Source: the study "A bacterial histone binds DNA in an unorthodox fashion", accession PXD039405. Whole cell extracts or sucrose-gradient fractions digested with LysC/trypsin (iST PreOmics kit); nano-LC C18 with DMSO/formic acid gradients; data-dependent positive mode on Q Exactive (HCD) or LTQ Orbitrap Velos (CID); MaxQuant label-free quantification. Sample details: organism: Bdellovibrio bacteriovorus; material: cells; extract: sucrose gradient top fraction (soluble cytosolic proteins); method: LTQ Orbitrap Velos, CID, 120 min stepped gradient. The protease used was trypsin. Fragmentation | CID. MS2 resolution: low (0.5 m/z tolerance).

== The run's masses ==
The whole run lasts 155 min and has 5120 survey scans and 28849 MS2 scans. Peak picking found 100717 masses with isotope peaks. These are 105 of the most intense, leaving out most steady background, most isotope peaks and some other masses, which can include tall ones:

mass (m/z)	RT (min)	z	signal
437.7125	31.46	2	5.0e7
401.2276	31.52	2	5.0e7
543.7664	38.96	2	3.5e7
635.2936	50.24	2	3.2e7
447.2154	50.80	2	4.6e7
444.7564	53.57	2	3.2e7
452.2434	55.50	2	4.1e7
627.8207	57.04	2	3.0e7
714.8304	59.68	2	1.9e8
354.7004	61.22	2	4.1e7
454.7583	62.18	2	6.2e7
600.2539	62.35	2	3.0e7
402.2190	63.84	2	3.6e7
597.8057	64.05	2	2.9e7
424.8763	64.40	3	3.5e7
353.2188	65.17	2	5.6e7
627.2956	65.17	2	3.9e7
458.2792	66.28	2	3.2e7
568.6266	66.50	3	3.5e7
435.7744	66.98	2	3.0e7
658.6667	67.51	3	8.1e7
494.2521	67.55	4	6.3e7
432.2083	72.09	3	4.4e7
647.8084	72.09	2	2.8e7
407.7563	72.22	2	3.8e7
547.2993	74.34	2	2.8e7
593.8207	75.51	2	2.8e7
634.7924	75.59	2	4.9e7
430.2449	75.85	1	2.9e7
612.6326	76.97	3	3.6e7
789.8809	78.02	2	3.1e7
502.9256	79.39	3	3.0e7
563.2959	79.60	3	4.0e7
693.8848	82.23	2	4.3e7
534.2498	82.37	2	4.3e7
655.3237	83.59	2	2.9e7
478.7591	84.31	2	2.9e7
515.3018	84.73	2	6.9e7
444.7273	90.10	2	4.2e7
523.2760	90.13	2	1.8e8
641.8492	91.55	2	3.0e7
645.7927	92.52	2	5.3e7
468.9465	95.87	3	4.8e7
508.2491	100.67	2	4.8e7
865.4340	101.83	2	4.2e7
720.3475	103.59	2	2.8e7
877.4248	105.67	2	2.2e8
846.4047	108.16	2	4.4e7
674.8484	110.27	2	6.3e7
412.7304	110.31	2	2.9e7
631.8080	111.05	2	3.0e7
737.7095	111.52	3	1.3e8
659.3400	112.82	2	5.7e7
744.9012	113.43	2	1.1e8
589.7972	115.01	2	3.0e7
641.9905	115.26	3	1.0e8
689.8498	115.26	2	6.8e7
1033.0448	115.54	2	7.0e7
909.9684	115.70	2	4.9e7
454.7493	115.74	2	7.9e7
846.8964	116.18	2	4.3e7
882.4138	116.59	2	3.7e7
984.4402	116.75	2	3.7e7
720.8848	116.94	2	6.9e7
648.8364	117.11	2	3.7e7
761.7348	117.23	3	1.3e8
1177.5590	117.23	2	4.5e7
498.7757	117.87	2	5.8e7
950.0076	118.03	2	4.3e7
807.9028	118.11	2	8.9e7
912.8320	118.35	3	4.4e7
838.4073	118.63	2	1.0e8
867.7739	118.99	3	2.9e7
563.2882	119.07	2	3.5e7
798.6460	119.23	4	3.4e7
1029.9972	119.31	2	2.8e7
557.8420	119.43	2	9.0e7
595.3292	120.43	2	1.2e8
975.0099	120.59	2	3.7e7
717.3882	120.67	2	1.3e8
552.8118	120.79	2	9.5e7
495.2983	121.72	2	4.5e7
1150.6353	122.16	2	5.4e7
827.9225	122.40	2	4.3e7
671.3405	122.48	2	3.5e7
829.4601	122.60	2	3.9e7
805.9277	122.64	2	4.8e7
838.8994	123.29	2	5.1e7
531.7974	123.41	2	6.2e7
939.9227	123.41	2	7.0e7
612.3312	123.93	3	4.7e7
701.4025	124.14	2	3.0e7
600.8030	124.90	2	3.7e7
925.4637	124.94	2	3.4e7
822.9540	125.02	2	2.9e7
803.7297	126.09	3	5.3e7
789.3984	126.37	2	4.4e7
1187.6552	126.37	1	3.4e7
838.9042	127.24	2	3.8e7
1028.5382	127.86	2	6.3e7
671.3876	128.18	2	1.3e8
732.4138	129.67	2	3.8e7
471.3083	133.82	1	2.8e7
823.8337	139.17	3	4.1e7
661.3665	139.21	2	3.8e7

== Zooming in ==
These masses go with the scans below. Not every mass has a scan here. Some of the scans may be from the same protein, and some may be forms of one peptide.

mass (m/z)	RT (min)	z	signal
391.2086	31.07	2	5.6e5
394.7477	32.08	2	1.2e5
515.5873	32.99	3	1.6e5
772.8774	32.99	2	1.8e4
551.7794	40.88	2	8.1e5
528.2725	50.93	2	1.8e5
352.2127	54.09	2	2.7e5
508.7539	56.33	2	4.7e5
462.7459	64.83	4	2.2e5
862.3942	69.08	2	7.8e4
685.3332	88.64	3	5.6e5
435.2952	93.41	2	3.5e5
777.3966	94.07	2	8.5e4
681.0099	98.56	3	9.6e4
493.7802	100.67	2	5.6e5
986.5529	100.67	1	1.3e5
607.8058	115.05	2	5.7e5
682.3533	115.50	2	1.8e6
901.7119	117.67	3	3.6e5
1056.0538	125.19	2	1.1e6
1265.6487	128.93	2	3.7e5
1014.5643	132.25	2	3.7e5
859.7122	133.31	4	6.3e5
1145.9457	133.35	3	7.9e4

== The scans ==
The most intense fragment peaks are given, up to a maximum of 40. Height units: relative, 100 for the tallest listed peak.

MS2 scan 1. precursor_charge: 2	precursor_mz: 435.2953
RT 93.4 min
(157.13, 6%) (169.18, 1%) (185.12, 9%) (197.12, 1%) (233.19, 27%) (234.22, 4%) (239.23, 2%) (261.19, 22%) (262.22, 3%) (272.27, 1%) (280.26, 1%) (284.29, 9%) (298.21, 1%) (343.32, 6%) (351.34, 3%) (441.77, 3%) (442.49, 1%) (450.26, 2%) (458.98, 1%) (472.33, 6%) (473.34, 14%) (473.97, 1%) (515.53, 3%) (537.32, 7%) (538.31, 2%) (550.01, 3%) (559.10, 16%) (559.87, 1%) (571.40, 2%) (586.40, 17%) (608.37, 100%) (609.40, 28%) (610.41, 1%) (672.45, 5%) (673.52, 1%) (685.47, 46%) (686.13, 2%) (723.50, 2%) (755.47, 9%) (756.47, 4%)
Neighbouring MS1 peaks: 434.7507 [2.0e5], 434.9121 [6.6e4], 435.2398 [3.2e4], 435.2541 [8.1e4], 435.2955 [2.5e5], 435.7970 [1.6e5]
Potential peptides:
- AIVIGVGLK | 0.98
From: GTPase HflX (hflX, Q6MM17)
Peak assignments:
  473.34 y5
  586.40 y6
  685.47 y7
  343.32 y7++
  185.12 b2
  284.29 b3
  723.50 b8
  157.13 a2

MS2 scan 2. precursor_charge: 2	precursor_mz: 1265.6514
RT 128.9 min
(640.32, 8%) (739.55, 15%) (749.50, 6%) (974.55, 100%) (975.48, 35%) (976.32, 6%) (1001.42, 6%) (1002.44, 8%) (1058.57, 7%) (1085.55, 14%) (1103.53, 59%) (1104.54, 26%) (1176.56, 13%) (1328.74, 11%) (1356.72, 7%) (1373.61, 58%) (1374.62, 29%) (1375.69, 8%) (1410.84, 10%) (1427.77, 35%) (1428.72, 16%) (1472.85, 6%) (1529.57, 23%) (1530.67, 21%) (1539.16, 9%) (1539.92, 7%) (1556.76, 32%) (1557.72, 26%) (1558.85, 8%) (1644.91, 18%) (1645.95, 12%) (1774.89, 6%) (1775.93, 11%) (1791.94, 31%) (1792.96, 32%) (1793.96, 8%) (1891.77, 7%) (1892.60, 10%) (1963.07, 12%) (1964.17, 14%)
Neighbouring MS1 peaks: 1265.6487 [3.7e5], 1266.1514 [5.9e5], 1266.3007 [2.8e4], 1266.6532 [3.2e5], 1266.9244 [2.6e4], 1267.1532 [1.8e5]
Potential peptides:
- VLDGAIAVFDGVNGVEPQSETVWK | 0.90
From: Elongation factor G 1 (fusA1, Q6MJ13)
Peak assignments:
  749.50 y6
  974.55 y8
  1103.53 y9
  1373.61 y12
  1472.85 y13
  1529.57 y14
  1644.91 y15
  1791.94 y16
  640.32 b7
  739.55 b8
  1001.42 b10
  1058.57 b11
  1328.74 b14
  1427.77 b15
  1556.76 b16
  1085.55 y9-H2O
  1356.72 y12-NH3
  1774.89 y16-NH3
  1410.84 b15-NH3
  975.48 y8 M+1
  1104.54 y9 M+1
  1374.62 y12 M+1
  1428.72 b15 M+1
  1530.67 y14 M+1
  1557.72 b16 M+1
  1645.95 y15 M+1
  1792.96 y16 M+1

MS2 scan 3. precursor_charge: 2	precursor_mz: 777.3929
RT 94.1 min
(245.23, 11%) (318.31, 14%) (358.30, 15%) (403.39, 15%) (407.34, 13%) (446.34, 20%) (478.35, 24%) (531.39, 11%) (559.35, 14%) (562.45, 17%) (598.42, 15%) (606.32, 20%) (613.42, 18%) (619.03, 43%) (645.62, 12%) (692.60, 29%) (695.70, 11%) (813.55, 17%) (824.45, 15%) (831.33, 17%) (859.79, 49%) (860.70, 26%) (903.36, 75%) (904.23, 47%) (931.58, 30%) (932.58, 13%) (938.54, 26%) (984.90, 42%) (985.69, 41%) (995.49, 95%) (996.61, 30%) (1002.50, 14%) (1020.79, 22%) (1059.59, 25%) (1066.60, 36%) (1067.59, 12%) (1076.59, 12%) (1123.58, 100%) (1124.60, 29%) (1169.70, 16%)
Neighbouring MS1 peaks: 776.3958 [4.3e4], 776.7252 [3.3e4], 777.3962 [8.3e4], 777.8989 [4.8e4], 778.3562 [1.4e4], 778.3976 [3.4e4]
Potential peptides:
- IGFLGAGNM[+15.9949]AQAM[+15.9949]IK | 0.99
From: Pyrroline-5-carboxylate reductase (proC, Q6MQK1)
Peak assignments:
  407.34 y3
  478.35 y4
  606.32 y5
  824.45 y7
  938.54 y8
  995.49 y9
  1066.60 y10
  1123.58 y11
  562.45 y11++
  619.03 y12++
  692.60 y13++
  318.31 b3
  559.35 b6
  1076.59 b11
  598.42 b7-H2O
  1059.59 b11-NH3
  403.39 a4
  531.39 a6
  996.61 y9 M+1
  1067.59 y10 M+1
  1124.60 y11 M+1

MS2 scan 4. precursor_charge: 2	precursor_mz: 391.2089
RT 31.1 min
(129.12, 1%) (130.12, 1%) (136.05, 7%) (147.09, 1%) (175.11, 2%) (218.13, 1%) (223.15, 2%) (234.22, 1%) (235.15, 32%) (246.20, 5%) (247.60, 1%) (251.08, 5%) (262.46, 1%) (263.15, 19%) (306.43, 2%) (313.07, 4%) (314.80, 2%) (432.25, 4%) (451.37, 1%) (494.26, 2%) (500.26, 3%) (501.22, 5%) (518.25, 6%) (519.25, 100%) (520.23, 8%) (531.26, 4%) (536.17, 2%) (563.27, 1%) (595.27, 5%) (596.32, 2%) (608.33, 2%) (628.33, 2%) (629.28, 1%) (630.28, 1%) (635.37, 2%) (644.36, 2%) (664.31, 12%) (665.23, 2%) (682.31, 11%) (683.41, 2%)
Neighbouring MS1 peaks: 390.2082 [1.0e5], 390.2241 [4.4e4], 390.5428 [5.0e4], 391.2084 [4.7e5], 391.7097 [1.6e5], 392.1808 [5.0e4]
Potential peptides:
- VYSGEVK | 0.98
From: Elongation factor G 1 (fusA1, Q6MJ13)
Peak assignments:
  246.20 y2
  432.25 y4
  519.25 y5
  682.31 y6
  263.15 b2
  536.17 b5
  501.22 y5-H2O
  664.31 y6-H2O
  518.25 b5-H2O
  235.15 a2
  136.05 immonium Y
  520.23 y5 M+1
  665.23 y6-H2O M+1
  683.41 y6 M+1

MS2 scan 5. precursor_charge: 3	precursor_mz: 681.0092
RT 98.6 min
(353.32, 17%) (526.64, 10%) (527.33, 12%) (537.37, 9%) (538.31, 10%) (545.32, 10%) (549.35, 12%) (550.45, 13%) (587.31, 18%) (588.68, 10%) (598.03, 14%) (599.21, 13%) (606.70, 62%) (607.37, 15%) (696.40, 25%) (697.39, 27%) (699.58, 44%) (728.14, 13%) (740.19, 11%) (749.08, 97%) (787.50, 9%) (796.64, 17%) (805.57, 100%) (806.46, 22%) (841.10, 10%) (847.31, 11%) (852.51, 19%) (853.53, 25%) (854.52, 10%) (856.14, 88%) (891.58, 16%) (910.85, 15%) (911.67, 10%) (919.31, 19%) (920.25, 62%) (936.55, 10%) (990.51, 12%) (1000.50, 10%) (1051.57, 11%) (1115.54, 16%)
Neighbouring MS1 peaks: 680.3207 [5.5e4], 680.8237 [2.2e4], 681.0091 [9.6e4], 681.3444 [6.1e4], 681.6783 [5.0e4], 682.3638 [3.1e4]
Potential peptides:
- DSGATIVVMDHQLSGVQQR | 0.99
From: GTPase HflX (hflX, Q6MM17)
Peak assignments:
  587.31 y5
  787.50 y7
  526.64 y9++
  699.58 y12++
  749.08 y13++
  805.57 y14++
  856.14 y15++
  891.58 y16++
  920.25 y17++
  545.32 b6
  728.14 b14++

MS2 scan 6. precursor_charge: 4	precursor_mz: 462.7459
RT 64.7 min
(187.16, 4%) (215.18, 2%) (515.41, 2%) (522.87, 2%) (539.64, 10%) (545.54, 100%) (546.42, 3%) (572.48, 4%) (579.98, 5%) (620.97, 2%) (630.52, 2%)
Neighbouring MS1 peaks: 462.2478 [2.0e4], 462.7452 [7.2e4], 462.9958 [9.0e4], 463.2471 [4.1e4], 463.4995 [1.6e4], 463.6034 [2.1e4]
Potential peptides: unidentified

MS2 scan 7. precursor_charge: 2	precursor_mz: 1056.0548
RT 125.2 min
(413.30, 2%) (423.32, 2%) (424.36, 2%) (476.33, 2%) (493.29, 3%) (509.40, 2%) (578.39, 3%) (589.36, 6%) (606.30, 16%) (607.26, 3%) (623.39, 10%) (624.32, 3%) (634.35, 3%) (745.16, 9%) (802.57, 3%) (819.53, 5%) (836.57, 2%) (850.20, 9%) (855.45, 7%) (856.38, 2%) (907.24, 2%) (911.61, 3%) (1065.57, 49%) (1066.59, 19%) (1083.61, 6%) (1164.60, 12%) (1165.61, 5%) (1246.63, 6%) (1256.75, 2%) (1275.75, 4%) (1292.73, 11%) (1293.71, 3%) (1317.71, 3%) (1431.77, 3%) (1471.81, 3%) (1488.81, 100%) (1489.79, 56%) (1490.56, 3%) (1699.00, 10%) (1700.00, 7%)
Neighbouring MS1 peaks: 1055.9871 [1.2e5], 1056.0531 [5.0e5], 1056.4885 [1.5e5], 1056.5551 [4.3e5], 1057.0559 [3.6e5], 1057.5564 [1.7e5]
Potential peptides:
- LNANPIPVQVPIGMEDTFR | 0.90
From: Elongation factor G 1 (fusA1, Q6MJ13)
Peak assignments:
  423.32 y3
  855.45 y7
  1065.57 y9
  1164.60 y10
  1292.73 y11
  1488.81 y13
  745.16 y13++
  1699.00 y15
  850.20 y15++
  907.24 y16++
  413.30 b4
  623.39 b6
  819.53 b8
  1256.75 b12
  1275.75 y11-NH3
  1471.81 y13-NH3
  493.29 b5-NH3
  606.30 b6-NH3
  802.57 b8-NH3
  607.26 b6-NH3 M+1
  624.32 b6 M+1
  856.38 y7 M+1
  1066.59 y9 M+1
  1165.61 y10 M+1
  1293.71 y11 M+1
  1489.79 y13 M+1
  1700.00 y15 M+1

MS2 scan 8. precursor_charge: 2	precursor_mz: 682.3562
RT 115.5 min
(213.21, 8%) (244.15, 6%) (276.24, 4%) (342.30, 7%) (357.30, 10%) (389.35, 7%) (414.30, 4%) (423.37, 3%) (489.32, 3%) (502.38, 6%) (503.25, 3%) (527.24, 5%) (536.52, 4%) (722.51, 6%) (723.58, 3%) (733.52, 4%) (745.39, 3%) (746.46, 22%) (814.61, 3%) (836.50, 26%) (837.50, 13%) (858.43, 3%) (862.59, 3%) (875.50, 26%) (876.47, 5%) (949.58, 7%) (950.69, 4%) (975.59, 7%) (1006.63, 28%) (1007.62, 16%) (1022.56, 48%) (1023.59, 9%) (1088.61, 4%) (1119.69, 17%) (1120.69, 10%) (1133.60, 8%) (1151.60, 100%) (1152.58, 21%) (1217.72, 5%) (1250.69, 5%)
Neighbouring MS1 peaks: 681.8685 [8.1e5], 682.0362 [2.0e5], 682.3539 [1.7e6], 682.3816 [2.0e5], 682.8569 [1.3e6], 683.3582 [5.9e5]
Potential peptides:
- IVEFEDELLEK | 0.99
From: Elongation factor G 1 (fusA1, Q6MJ13)
Peak assignments:
  276.24 y2
  389.35 y3
  502.38 y4
  746.46 y6
  875.50 y7
  1022.56 y8
  1151.60 y9
  1250.69 y10
  213.21 b2
  342.30 b3
  489.32 b4
  733.52 b6
  862.59 b7
  975.59 b8
  1088.61 b9
  1217.72 b10
  858.43 y7-NH3
  1133.60 y9-H2O
  876.47 y7 M+1
  1023.59 y8 M+1
  1152.58 y9 M+1

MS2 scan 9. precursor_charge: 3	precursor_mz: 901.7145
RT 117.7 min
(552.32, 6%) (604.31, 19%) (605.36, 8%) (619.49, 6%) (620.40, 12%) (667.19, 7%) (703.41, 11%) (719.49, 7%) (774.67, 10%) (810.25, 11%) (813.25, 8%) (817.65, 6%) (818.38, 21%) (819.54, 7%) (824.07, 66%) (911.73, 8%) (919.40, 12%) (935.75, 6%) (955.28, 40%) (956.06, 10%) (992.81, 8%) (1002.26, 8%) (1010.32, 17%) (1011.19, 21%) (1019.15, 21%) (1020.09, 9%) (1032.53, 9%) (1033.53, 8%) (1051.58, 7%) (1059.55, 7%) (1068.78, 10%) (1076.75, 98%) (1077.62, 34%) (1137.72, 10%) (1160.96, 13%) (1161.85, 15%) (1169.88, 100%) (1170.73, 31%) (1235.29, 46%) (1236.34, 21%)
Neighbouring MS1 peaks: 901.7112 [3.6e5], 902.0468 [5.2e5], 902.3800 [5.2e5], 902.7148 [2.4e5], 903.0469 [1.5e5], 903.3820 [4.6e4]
Potential peptides:
- AYMWDQSGM[+15.9949]GDHFEITDVPNDMK | 0.98
From: Elongation factor G 1 (fusA1, Q6MJ13)
Peak assignments:
  604.31 y5
  703.41 y6
  818.38 y7
  919.40 y8
  1032.53 y9
  911.73 y16++
  955.28 y17++
  1019.15 y18++
  1076.75 y19++
  1169.88 y20++
  1235.29 y21++
  824.07 y21+++
  552.32 b4
  667.19 b5
  1160.96 y20-NH3++ or y20-H2O++
  605.36 y5 M+1
  819.54 y7 M+1

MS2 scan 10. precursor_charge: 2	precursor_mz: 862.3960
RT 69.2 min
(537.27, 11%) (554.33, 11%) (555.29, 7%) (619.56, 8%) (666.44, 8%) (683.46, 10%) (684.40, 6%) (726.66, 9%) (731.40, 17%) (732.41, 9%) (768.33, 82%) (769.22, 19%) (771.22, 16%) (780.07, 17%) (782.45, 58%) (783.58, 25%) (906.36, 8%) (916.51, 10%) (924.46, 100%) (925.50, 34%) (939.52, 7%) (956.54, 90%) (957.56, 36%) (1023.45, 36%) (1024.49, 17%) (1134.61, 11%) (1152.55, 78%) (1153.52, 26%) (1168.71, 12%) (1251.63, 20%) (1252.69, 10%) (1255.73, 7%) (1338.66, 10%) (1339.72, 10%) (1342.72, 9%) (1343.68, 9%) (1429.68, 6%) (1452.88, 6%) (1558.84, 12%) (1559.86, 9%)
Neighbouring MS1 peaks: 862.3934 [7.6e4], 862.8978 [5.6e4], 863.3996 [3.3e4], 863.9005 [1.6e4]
Potential peptides:
- GTLNSVEVRPDSSSEM[+15.9949] | 0.99
From: Elongation factor G 1 (fusA1, Q6MJ13)
Peak assignments:
  768.33 y7
  924.46 y8
  1023.45 y9
  1152.55 y10
  1251.63 y11
  1338.66 y12
  1452.88 y13
  956.54 b9
  1168.71 b11
  1255.73 b12
  1342.72 b13
  1429.68 b14
  1558.84 b15
  780.07 b15++
  906.36 y8-H2O
  1134.61 y10-H2O
  554.33 b6-H2O
  683.46 b7-H2O
  782.45 b8-H2O
  939.52 b9-NH3
  769.22 y7 M+1
  925.50 y8 M+1
  957.56 b9 M+1
  1024.49 y9 M+1
  1153.52 y10 M+1
  1252.69 y11 M+1
  1339.72 y12 M+1
  1343.68 b13 M+1
  1559.86 b15 M+1

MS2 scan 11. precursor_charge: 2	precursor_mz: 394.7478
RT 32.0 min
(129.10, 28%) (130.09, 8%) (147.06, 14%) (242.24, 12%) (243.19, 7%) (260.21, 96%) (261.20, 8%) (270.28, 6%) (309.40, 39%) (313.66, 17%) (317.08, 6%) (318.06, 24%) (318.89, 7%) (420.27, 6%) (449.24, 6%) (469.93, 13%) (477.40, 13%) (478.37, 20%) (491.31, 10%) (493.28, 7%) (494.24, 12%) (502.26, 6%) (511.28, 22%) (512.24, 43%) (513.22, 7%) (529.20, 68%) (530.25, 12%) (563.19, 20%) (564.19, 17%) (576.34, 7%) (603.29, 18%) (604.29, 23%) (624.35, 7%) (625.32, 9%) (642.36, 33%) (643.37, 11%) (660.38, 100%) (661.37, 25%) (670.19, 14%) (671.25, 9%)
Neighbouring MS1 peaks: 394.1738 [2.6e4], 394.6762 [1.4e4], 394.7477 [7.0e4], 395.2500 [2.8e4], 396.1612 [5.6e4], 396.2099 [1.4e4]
Potential peptides:
- KGTLELK | 0.99
From: Elongation factor G 1 (fusA1, Q6MJ13)
Peak assignments:
  147.06 y1
  260.21 y2
  502.26 y4
  603.29 y5
  660.38 y6
  529.20 b5
  642.36 b6
  129.10 y1-H2O
  242.24 y2-H2O
  511.28 b5-H2O
  512.24 b5-NH3
  624.35 b6-H2O
  625.32 b6-NH3
  513.22 b5-NH3 M+1
  530.25 b5 M+1
  661.37 y6 M+1

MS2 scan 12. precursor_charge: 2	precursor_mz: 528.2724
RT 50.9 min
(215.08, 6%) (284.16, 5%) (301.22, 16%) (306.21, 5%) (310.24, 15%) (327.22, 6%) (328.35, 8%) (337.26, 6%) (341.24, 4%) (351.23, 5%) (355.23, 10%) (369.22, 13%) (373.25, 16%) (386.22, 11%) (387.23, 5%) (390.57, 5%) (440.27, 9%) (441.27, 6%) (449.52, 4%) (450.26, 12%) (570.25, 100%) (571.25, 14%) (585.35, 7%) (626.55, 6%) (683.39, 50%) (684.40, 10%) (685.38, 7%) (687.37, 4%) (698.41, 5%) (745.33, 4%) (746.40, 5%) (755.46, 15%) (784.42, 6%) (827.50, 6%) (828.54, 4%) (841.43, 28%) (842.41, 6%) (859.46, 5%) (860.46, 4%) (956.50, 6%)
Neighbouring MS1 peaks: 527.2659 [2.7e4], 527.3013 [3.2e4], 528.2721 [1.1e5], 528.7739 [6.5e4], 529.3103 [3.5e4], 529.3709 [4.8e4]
Potential peptides:
- VDGTLGPDGPK | 0.99
From: Uncharacterized protein (Bd0133, Q6MRF4)
Peak assignments:
  301.22 y3
  570.25 y6
  683.39 y7
  841.43 y9
  956.50 y10
  215.08 b2
  373.25 b4
  755.46 b8
  284.16 y3-NH3
  355.23 b4-H2O
  571.25 y6 M+1
  684.40 y7 M+1
  842.41 y9 M+1

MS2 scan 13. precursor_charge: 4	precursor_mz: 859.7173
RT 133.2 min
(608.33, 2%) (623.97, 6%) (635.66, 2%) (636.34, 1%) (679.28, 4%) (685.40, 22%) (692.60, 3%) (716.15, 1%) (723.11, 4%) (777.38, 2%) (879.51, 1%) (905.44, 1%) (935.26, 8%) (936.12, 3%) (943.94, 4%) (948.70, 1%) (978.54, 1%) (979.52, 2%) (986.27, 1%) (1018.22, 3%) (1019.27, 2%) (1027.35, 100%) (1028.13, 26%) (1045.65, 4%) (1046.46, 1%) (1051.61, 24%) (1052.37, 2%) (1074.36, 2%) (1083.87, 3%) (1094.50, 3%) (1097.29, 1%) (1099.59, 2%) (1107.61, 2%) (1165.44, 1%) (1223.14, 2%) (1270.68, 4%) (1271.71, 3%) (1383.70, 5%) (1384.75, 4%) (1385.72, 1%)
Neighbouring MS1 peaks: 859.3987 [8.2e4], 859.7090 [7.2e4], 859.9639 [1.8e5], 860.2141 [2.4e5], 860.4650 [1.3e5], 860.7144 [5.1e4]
Potential peptides:
- GVQPLLDGVIDYLPSPLEVPAIVGHDPERPDK | 0.90
From: Elongation factor G 1 (fusA1, Q6MJ13)
Peak assignments:
  935.26 y17++
  1027.35 y19++
  685.40 y19+++
  1051.61 y29+++
  608.33 b6
  1107.61 b11
  1270.68 b12
  1383.70 b13
  1271.71 b12 M+1
  1384.75 b13 M+1

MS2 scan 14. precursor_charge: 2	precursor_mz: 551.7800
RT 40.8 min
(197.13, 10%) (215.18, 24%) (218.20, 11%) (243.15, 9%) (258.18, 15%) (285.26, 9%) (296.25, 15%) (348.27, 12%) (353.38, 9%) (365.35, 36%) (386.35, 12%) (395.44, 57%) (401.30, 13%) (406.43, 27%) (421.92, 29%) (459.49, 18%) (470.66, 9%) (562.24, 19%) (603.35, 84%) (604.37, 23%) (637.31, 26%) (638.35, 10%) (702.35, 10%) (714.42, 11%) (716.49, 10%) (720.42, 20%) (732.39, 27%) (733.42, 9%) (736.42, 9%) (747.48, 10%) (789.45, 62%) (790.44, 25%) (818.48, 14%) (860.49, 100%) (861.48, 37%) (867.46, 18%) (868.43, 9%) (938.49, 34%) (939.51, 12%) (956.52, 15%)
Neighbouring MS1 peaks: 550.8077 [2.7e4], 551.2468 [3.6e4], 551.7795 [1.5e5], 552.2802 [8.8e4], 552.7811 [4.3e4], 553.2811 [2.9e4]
Potential peptides:
- EIAGETHFAK | 0.99
From: Elongation factor G 1 (fusA1, Q6MJ13)
Peak assignments:
  218.20 y2
  365.35 y3
  603.35 y5
  732.39 y6
  789.45 y7
  395.44 y7++
  860.49 y8
  243.15 b2
  956.52 b9
  348.27 y3-NH3
  714.42 y6-H2O
  296.25 b3-H2O
  720.42 b7-H2O
  867.46 b8-H2O
  938.49 b9-H2O
  215.18 a2
  604.37 y5 M+1
  733.42 y6 M+1
  790.44 y7 M+1
  861.48 y8 M+1
  868.43 b8-H2O M+1
  939.51 b9-H2O M+1

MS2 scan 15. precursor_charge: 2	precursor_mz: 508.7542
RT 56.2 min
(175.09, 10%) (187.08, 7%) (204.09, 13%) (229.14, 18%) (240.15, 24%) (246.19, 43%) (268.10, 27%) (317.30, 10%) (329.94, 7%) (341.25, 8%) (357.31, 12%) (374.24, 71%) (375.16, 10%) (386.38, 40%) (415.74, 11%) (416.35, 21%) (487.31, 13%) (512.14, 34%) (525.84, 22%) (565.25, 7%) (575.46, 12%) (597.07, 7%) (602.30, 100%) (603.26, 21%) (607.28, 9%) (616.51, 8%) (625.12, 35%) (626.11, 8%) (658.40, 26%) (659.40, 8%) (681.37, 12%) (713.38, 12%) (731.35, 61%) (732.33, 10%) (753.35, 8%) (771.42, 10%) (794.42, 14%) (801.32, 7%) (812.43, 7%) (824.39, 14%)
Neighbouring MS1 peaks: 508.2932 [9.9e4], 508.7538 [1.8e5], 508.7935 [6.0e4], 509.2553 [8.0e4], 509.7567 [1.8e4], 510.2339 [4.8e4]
Potential peptides:
- EGVEDLQAR | 0.99
From: Pyrroline-5-carboxylate reductase (proC, Q6MQK1)
Peak assignments:
  175.09 y1
  246.19 y2
  374.24 y3
  487.31 y4
  602.30 y5
  731.35 y6
  415.74 y7++
  187.08 b2
  771.42 b7
  229.14 y2-NH3
  713.38 y6-H2O
  812.43 y7-H2O
  268.10 b3-H2O
  512.14 b5-H2O
  753.35 b7-H2O
  824.39 b8-H2O
  375.16 y3 M+1
  603.26 y5 M+1
  732.33 y6 M+1

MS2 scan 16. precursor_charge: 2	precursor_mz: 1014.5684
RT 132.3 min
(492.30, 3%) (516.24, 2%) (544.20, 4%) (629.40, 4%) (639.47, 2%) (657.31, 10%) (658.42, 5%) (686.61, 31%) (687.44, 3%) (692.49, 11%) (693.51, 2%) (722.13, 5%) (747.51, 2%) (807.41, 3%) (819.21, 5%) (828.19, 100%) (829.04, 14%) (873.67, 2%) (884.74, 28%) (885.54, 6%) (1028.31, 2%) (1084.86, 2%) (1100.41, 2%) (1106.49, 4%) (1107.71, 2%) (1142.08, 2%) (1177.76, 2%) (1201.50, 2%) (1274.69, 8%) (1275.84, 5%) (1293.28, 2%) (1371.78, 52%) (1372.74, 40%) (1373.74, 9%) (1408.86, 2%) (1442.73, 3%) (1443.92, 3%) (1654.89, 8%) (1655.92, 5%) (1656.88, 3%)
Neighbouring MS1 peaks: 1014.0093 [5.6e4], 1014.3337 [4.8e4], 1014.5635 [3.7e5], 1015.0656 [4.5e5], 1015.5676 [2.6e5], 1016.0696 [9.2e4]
Potential peptides:
- IFLPDAPPAVVTDTVGFIR | 0.99
From: GTPase HflX (hflX, Q6MM17)
Peak assignments:
  492.30 y4
  692.49 y6
  807.41 y7
  1106.49 y10
  1177.76 y11
  1274.69 y12
  1371.78 y13
  686.61 y13++
  1442.73 y14
  722.13 y14++
  1654.89 y16
  828.19 y16++
  884.74 y17++
  657.31 b6
  629.40 a6
  658.42 b6 M+1
  693.51 y6 M+1
  1275.84 y12 M+1
  1372.74 y13 M+1
  1443.92 y14 M+1
  1655.92 y16 M+1

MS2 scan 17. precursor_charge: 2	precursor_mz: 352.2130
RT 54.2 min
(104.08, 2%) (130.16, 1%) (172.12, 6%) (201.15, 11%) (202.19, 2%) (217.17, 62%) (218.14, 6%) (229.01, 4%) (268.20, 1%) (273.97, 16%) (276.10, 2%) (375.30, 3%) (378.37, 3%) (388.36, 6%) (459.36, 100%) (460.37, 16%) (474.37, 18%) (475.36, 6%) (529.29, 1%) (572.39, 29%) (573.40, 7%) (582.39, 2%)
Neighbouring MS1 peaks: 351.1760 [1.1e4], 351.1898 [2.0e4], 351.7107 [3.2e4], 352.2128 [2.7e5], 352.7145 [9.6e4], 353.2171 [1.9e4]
Potential peptides:
- MLAGLAK | 0.90
From: Elongation factor G 1 (fusA1, Q6MJ13)
Peak assignments:
  388.36 y4
  459.36 y5
  572.39 y6
  201.15 y2-NH3
  217.17 a2
  460.37 y5 M+1
  573.40 y6 M+1

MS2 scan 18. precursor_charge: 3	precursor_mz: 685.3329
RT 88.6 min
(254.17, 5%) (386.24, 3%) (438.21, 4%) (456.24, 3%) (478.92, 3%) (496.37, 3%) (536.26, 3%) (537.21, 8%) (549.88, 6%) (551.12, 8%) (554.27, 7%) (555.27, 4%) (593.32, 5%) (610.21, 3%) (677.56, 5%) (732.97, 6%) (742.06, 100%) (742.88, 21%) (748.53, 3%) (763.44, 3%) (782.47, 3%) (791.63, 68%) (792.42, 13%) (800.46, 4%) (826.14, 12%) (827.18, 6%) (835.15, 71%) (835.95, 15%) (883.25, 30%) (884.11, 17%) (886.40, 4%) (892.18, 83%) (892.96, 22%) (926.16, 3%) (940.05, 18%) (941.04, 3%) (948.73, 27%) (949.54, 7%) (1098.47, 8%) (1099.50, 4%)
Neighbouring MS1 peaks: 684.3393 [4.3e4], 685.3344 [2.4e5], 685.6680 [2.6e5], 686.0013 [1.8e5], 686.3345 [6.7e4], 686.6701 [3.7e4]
Potential peptides:
- GTLNSVEVRPDSSSEMAFK | 0.99
From: Elongation factor G 1 (fusA1, Q6MJ13)
Peak assignments:
  496.37 y4
  886.40 y8
  1098.47 y10
  549.88 y10++
  677.56 y12++
  742.06 y13++
  791.63 y14++
  835.15 y15++
  892.18 y16++
  948.73 y17++
  386.24 b4
  800.46 b8
  478.92 b9++
  732.97 y13-H2O++
  826.14 y15-H2O++
  551.12 y15-H2O+++
  254.17 b3-H2O
  456.24 b5-NH3
  554.27 b6-H2O
  1099.50 y10 M+1

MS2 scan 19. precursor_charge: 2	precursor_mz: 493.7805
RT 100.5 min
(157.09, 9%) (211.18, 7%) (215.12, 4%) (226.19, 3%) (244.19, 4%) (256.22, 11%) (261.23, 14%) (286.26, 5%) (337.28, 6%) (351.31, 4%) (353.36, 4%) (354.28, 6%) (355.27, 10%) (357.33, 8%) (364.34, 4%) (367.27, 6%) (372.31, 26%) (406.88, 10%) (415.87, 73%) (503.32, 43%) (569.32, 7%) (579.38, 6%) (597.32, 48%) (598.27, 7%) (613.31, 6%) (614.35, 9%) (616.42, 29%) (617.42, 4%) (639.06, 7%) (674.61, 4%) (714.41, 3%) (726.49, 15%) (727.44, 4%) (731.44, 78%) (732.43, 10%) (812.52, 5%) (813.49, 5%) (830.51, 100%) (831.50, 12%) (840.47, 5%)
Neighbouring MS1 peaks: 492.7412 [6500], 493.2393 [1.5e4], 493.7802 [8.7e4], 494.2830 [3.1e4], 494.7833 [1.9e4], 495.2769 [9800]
Potential peptides:
- GVVDLLENK | 0.99
From: Elongation factor G 1 (fusA1, Q6MJ13)
Peak assignments:
  261.23 y2
  503.32 y4
  616.42 y5
  731.44 y6
  830.51 y7
  415.87 y7++
  157.09 b2
  256.22 b3
  597.32 b6
  726.49 b7
  840.47 b8
  244.19 y2-NH3
  372.31 y3-H2O
  714.41 y6-NH3
  406.88 y7-H2O++
  353.36 b4-H2O
  579.38 b6-H2O
  598.27 b6 M+1
  617.42 y5 M+1
  727.44 b7 M+1
  732.43 y6 M+1
  831.50 y7 M+1

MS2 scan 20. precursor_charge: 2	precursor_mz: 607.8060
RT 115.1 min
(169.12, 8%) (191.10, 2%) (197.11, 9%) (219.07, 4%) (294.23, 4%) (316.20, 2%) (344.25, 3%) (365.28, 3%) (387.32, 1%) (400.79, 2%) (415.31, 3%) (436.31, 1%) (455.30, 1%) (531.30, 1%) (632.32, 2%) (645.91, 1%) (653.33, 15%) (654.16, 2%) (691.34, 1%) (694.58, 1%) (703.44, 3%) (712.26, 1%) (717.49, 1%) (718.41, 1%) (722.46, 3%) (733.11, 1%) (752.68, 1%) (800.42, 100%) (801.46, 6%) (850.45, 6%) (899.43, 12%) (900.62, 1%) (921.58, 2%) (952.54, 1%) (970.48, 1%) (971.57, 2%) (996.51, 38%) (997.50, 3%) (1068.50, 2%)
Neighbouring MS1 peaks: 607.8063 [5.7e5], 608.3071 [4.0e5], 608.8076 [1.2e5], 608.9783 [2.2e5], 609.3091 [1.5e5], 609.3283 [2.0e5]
Potential peptides:
- AFPVFC[+57.0215]GAAFK | 0.99
From: Elongation factor G 1 (fusA1, Q6MJ13)
Peak assignments:
  294.23 y2
  365.28 y3
  436.31 y4
  653.33 y6
  800.42 y7
  400.79 y7++
  899.43 y8
  996.51 y9
  219.07 b2
  415.31 b4
  722.46 b6
  850.45 b8
  921.58 b9
  1068.50 b10
  191.10 a2
  654.16 y6 M+1
  801.46 y7 M+1
  900.62 y8 M+1
  997.50 y9 M+1

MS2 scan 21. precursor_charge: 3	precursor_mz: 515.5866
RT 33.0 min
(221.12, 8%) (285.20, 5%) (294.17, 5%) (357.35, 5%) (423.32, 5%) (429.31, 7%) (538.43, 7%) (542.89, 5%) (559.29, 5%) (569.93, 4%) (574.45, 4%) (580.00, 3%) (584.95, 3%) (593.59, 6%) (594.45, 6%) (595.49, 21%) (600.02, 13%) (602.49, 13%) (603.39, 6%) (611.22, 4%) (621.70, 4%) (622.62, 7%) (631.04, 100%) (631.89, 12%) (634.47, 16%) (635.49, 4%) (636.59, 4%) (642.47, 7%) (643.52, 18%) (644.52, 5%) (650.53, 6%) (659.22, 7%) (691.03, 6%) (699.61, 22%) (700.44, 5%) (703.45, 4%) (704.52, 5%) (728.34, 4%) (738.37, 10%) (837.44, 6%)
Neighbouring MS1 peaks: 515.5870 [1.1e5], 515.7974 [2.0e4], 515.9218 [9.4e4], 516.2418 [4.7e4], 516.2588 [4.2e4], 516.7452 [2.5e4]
Potential peptides:
- M[+15.9949]HANSREEINSLK | 0.99
From: Elongation factor G 1 (fusA1, Q6MJ13)
Peak assignments:
  574.45 y5
  703.45 y6
  538.43 y9++
  595.49 y10++
  631.04 y11++
  699.61 y12++
  285.20 b2
  357.35 b6++
  542.89 b9++
  600.02 b10++
  643.52 b11++
  634.47 b11-H2O++

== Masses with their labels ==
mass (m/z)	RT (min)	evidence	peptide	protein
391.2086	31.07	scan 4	VYSGEVK	fusA1
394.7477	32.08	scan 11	KGTLELK	fusA1
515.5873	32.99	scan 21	M[+15.9949]HANSREEINSLK	fusA1
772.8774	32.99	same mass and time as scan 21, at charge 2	M[+15.9949]HANSREEINSLK	fusA1
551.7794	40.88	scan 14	EIAGETHFAK	fusA1
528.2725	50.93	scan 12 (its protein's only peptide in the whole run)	VDGTLGPDGPK	Uncharacterized protein (Q6MRF4) (rests on one peptide)
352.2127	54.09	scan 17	MLAGLAK	fusA1
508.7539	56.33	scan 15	EGVEDLQAR	proC
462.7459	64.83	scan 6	unknown	-
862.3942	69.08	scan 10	GTLNSVEVRPDSSSEM[+15.9949]	fusA1
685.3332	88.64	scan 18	GTLNSVEVRPDSSSEMAFK	fusA1
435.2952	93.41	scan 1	AIVIGVGLK	hflX
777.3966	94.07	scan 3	IGFLGAGNM[+15.9949]AQAM[+15.9949]IK	proC
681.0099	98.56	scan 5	DSGATIVVMDHQLSGVQQR	hflX
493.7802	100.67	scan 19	GVVDLLENK	fusA1
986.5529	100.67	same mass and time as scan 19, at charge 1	GVVDLLENK	fusA1
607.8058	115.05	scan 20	AFPVFC[+57.0215]GAAFK	fusA1
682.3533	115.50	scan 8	IVEFEDELLEK	fusA1
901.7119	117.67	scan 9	AYMWDQSGM[+15.9949]GDHFEITDVPNDMK	fusA1
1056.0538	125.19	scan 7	LNANPIPVQVPIGMEDTFR	fusA1
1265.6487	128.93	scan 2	VLDGAIAVFDGVNGVEPQSETVWK	fusA1
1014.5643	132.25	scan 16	IFLPDAPPAVVTDTVGFIR	hflX
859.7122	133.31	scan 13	GVQPLLDGVIDYLPSPLEVPAIVGHDPERPDK	fusA1
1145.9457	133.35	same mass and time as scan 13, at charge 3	GVQPLLDGVIDYLPSPLEVPAIVGHDPERPDK	fusA1

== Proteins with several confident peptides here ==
- Scans 1, 5 and 16: 3 peptides of GTPase HflX (hflX, Q6MM17). These scans cover residues 13-21, 77-95 and 245-263 of its 421 residues.
- Scans 2, 4, 7, 8, 9, 10, 11, 13, 14, 17, 18, 19, 20 and 21: 14 peptides of Elongation factor G 1 (fusA1, Q6MJ13). These scans cover residues 103-126, 160-210, 224-234, 252-269, 272-303, 336-342, 364-376, 429-435, 505-514 and 571-589 of its 701 residues.
- Scans 3 and 15: 2 peptides of Pyrroline-5-carboxylate reductase (proC, Q6MQK1). These scans cover residues 10-24 and 224-232 of its 275 residues.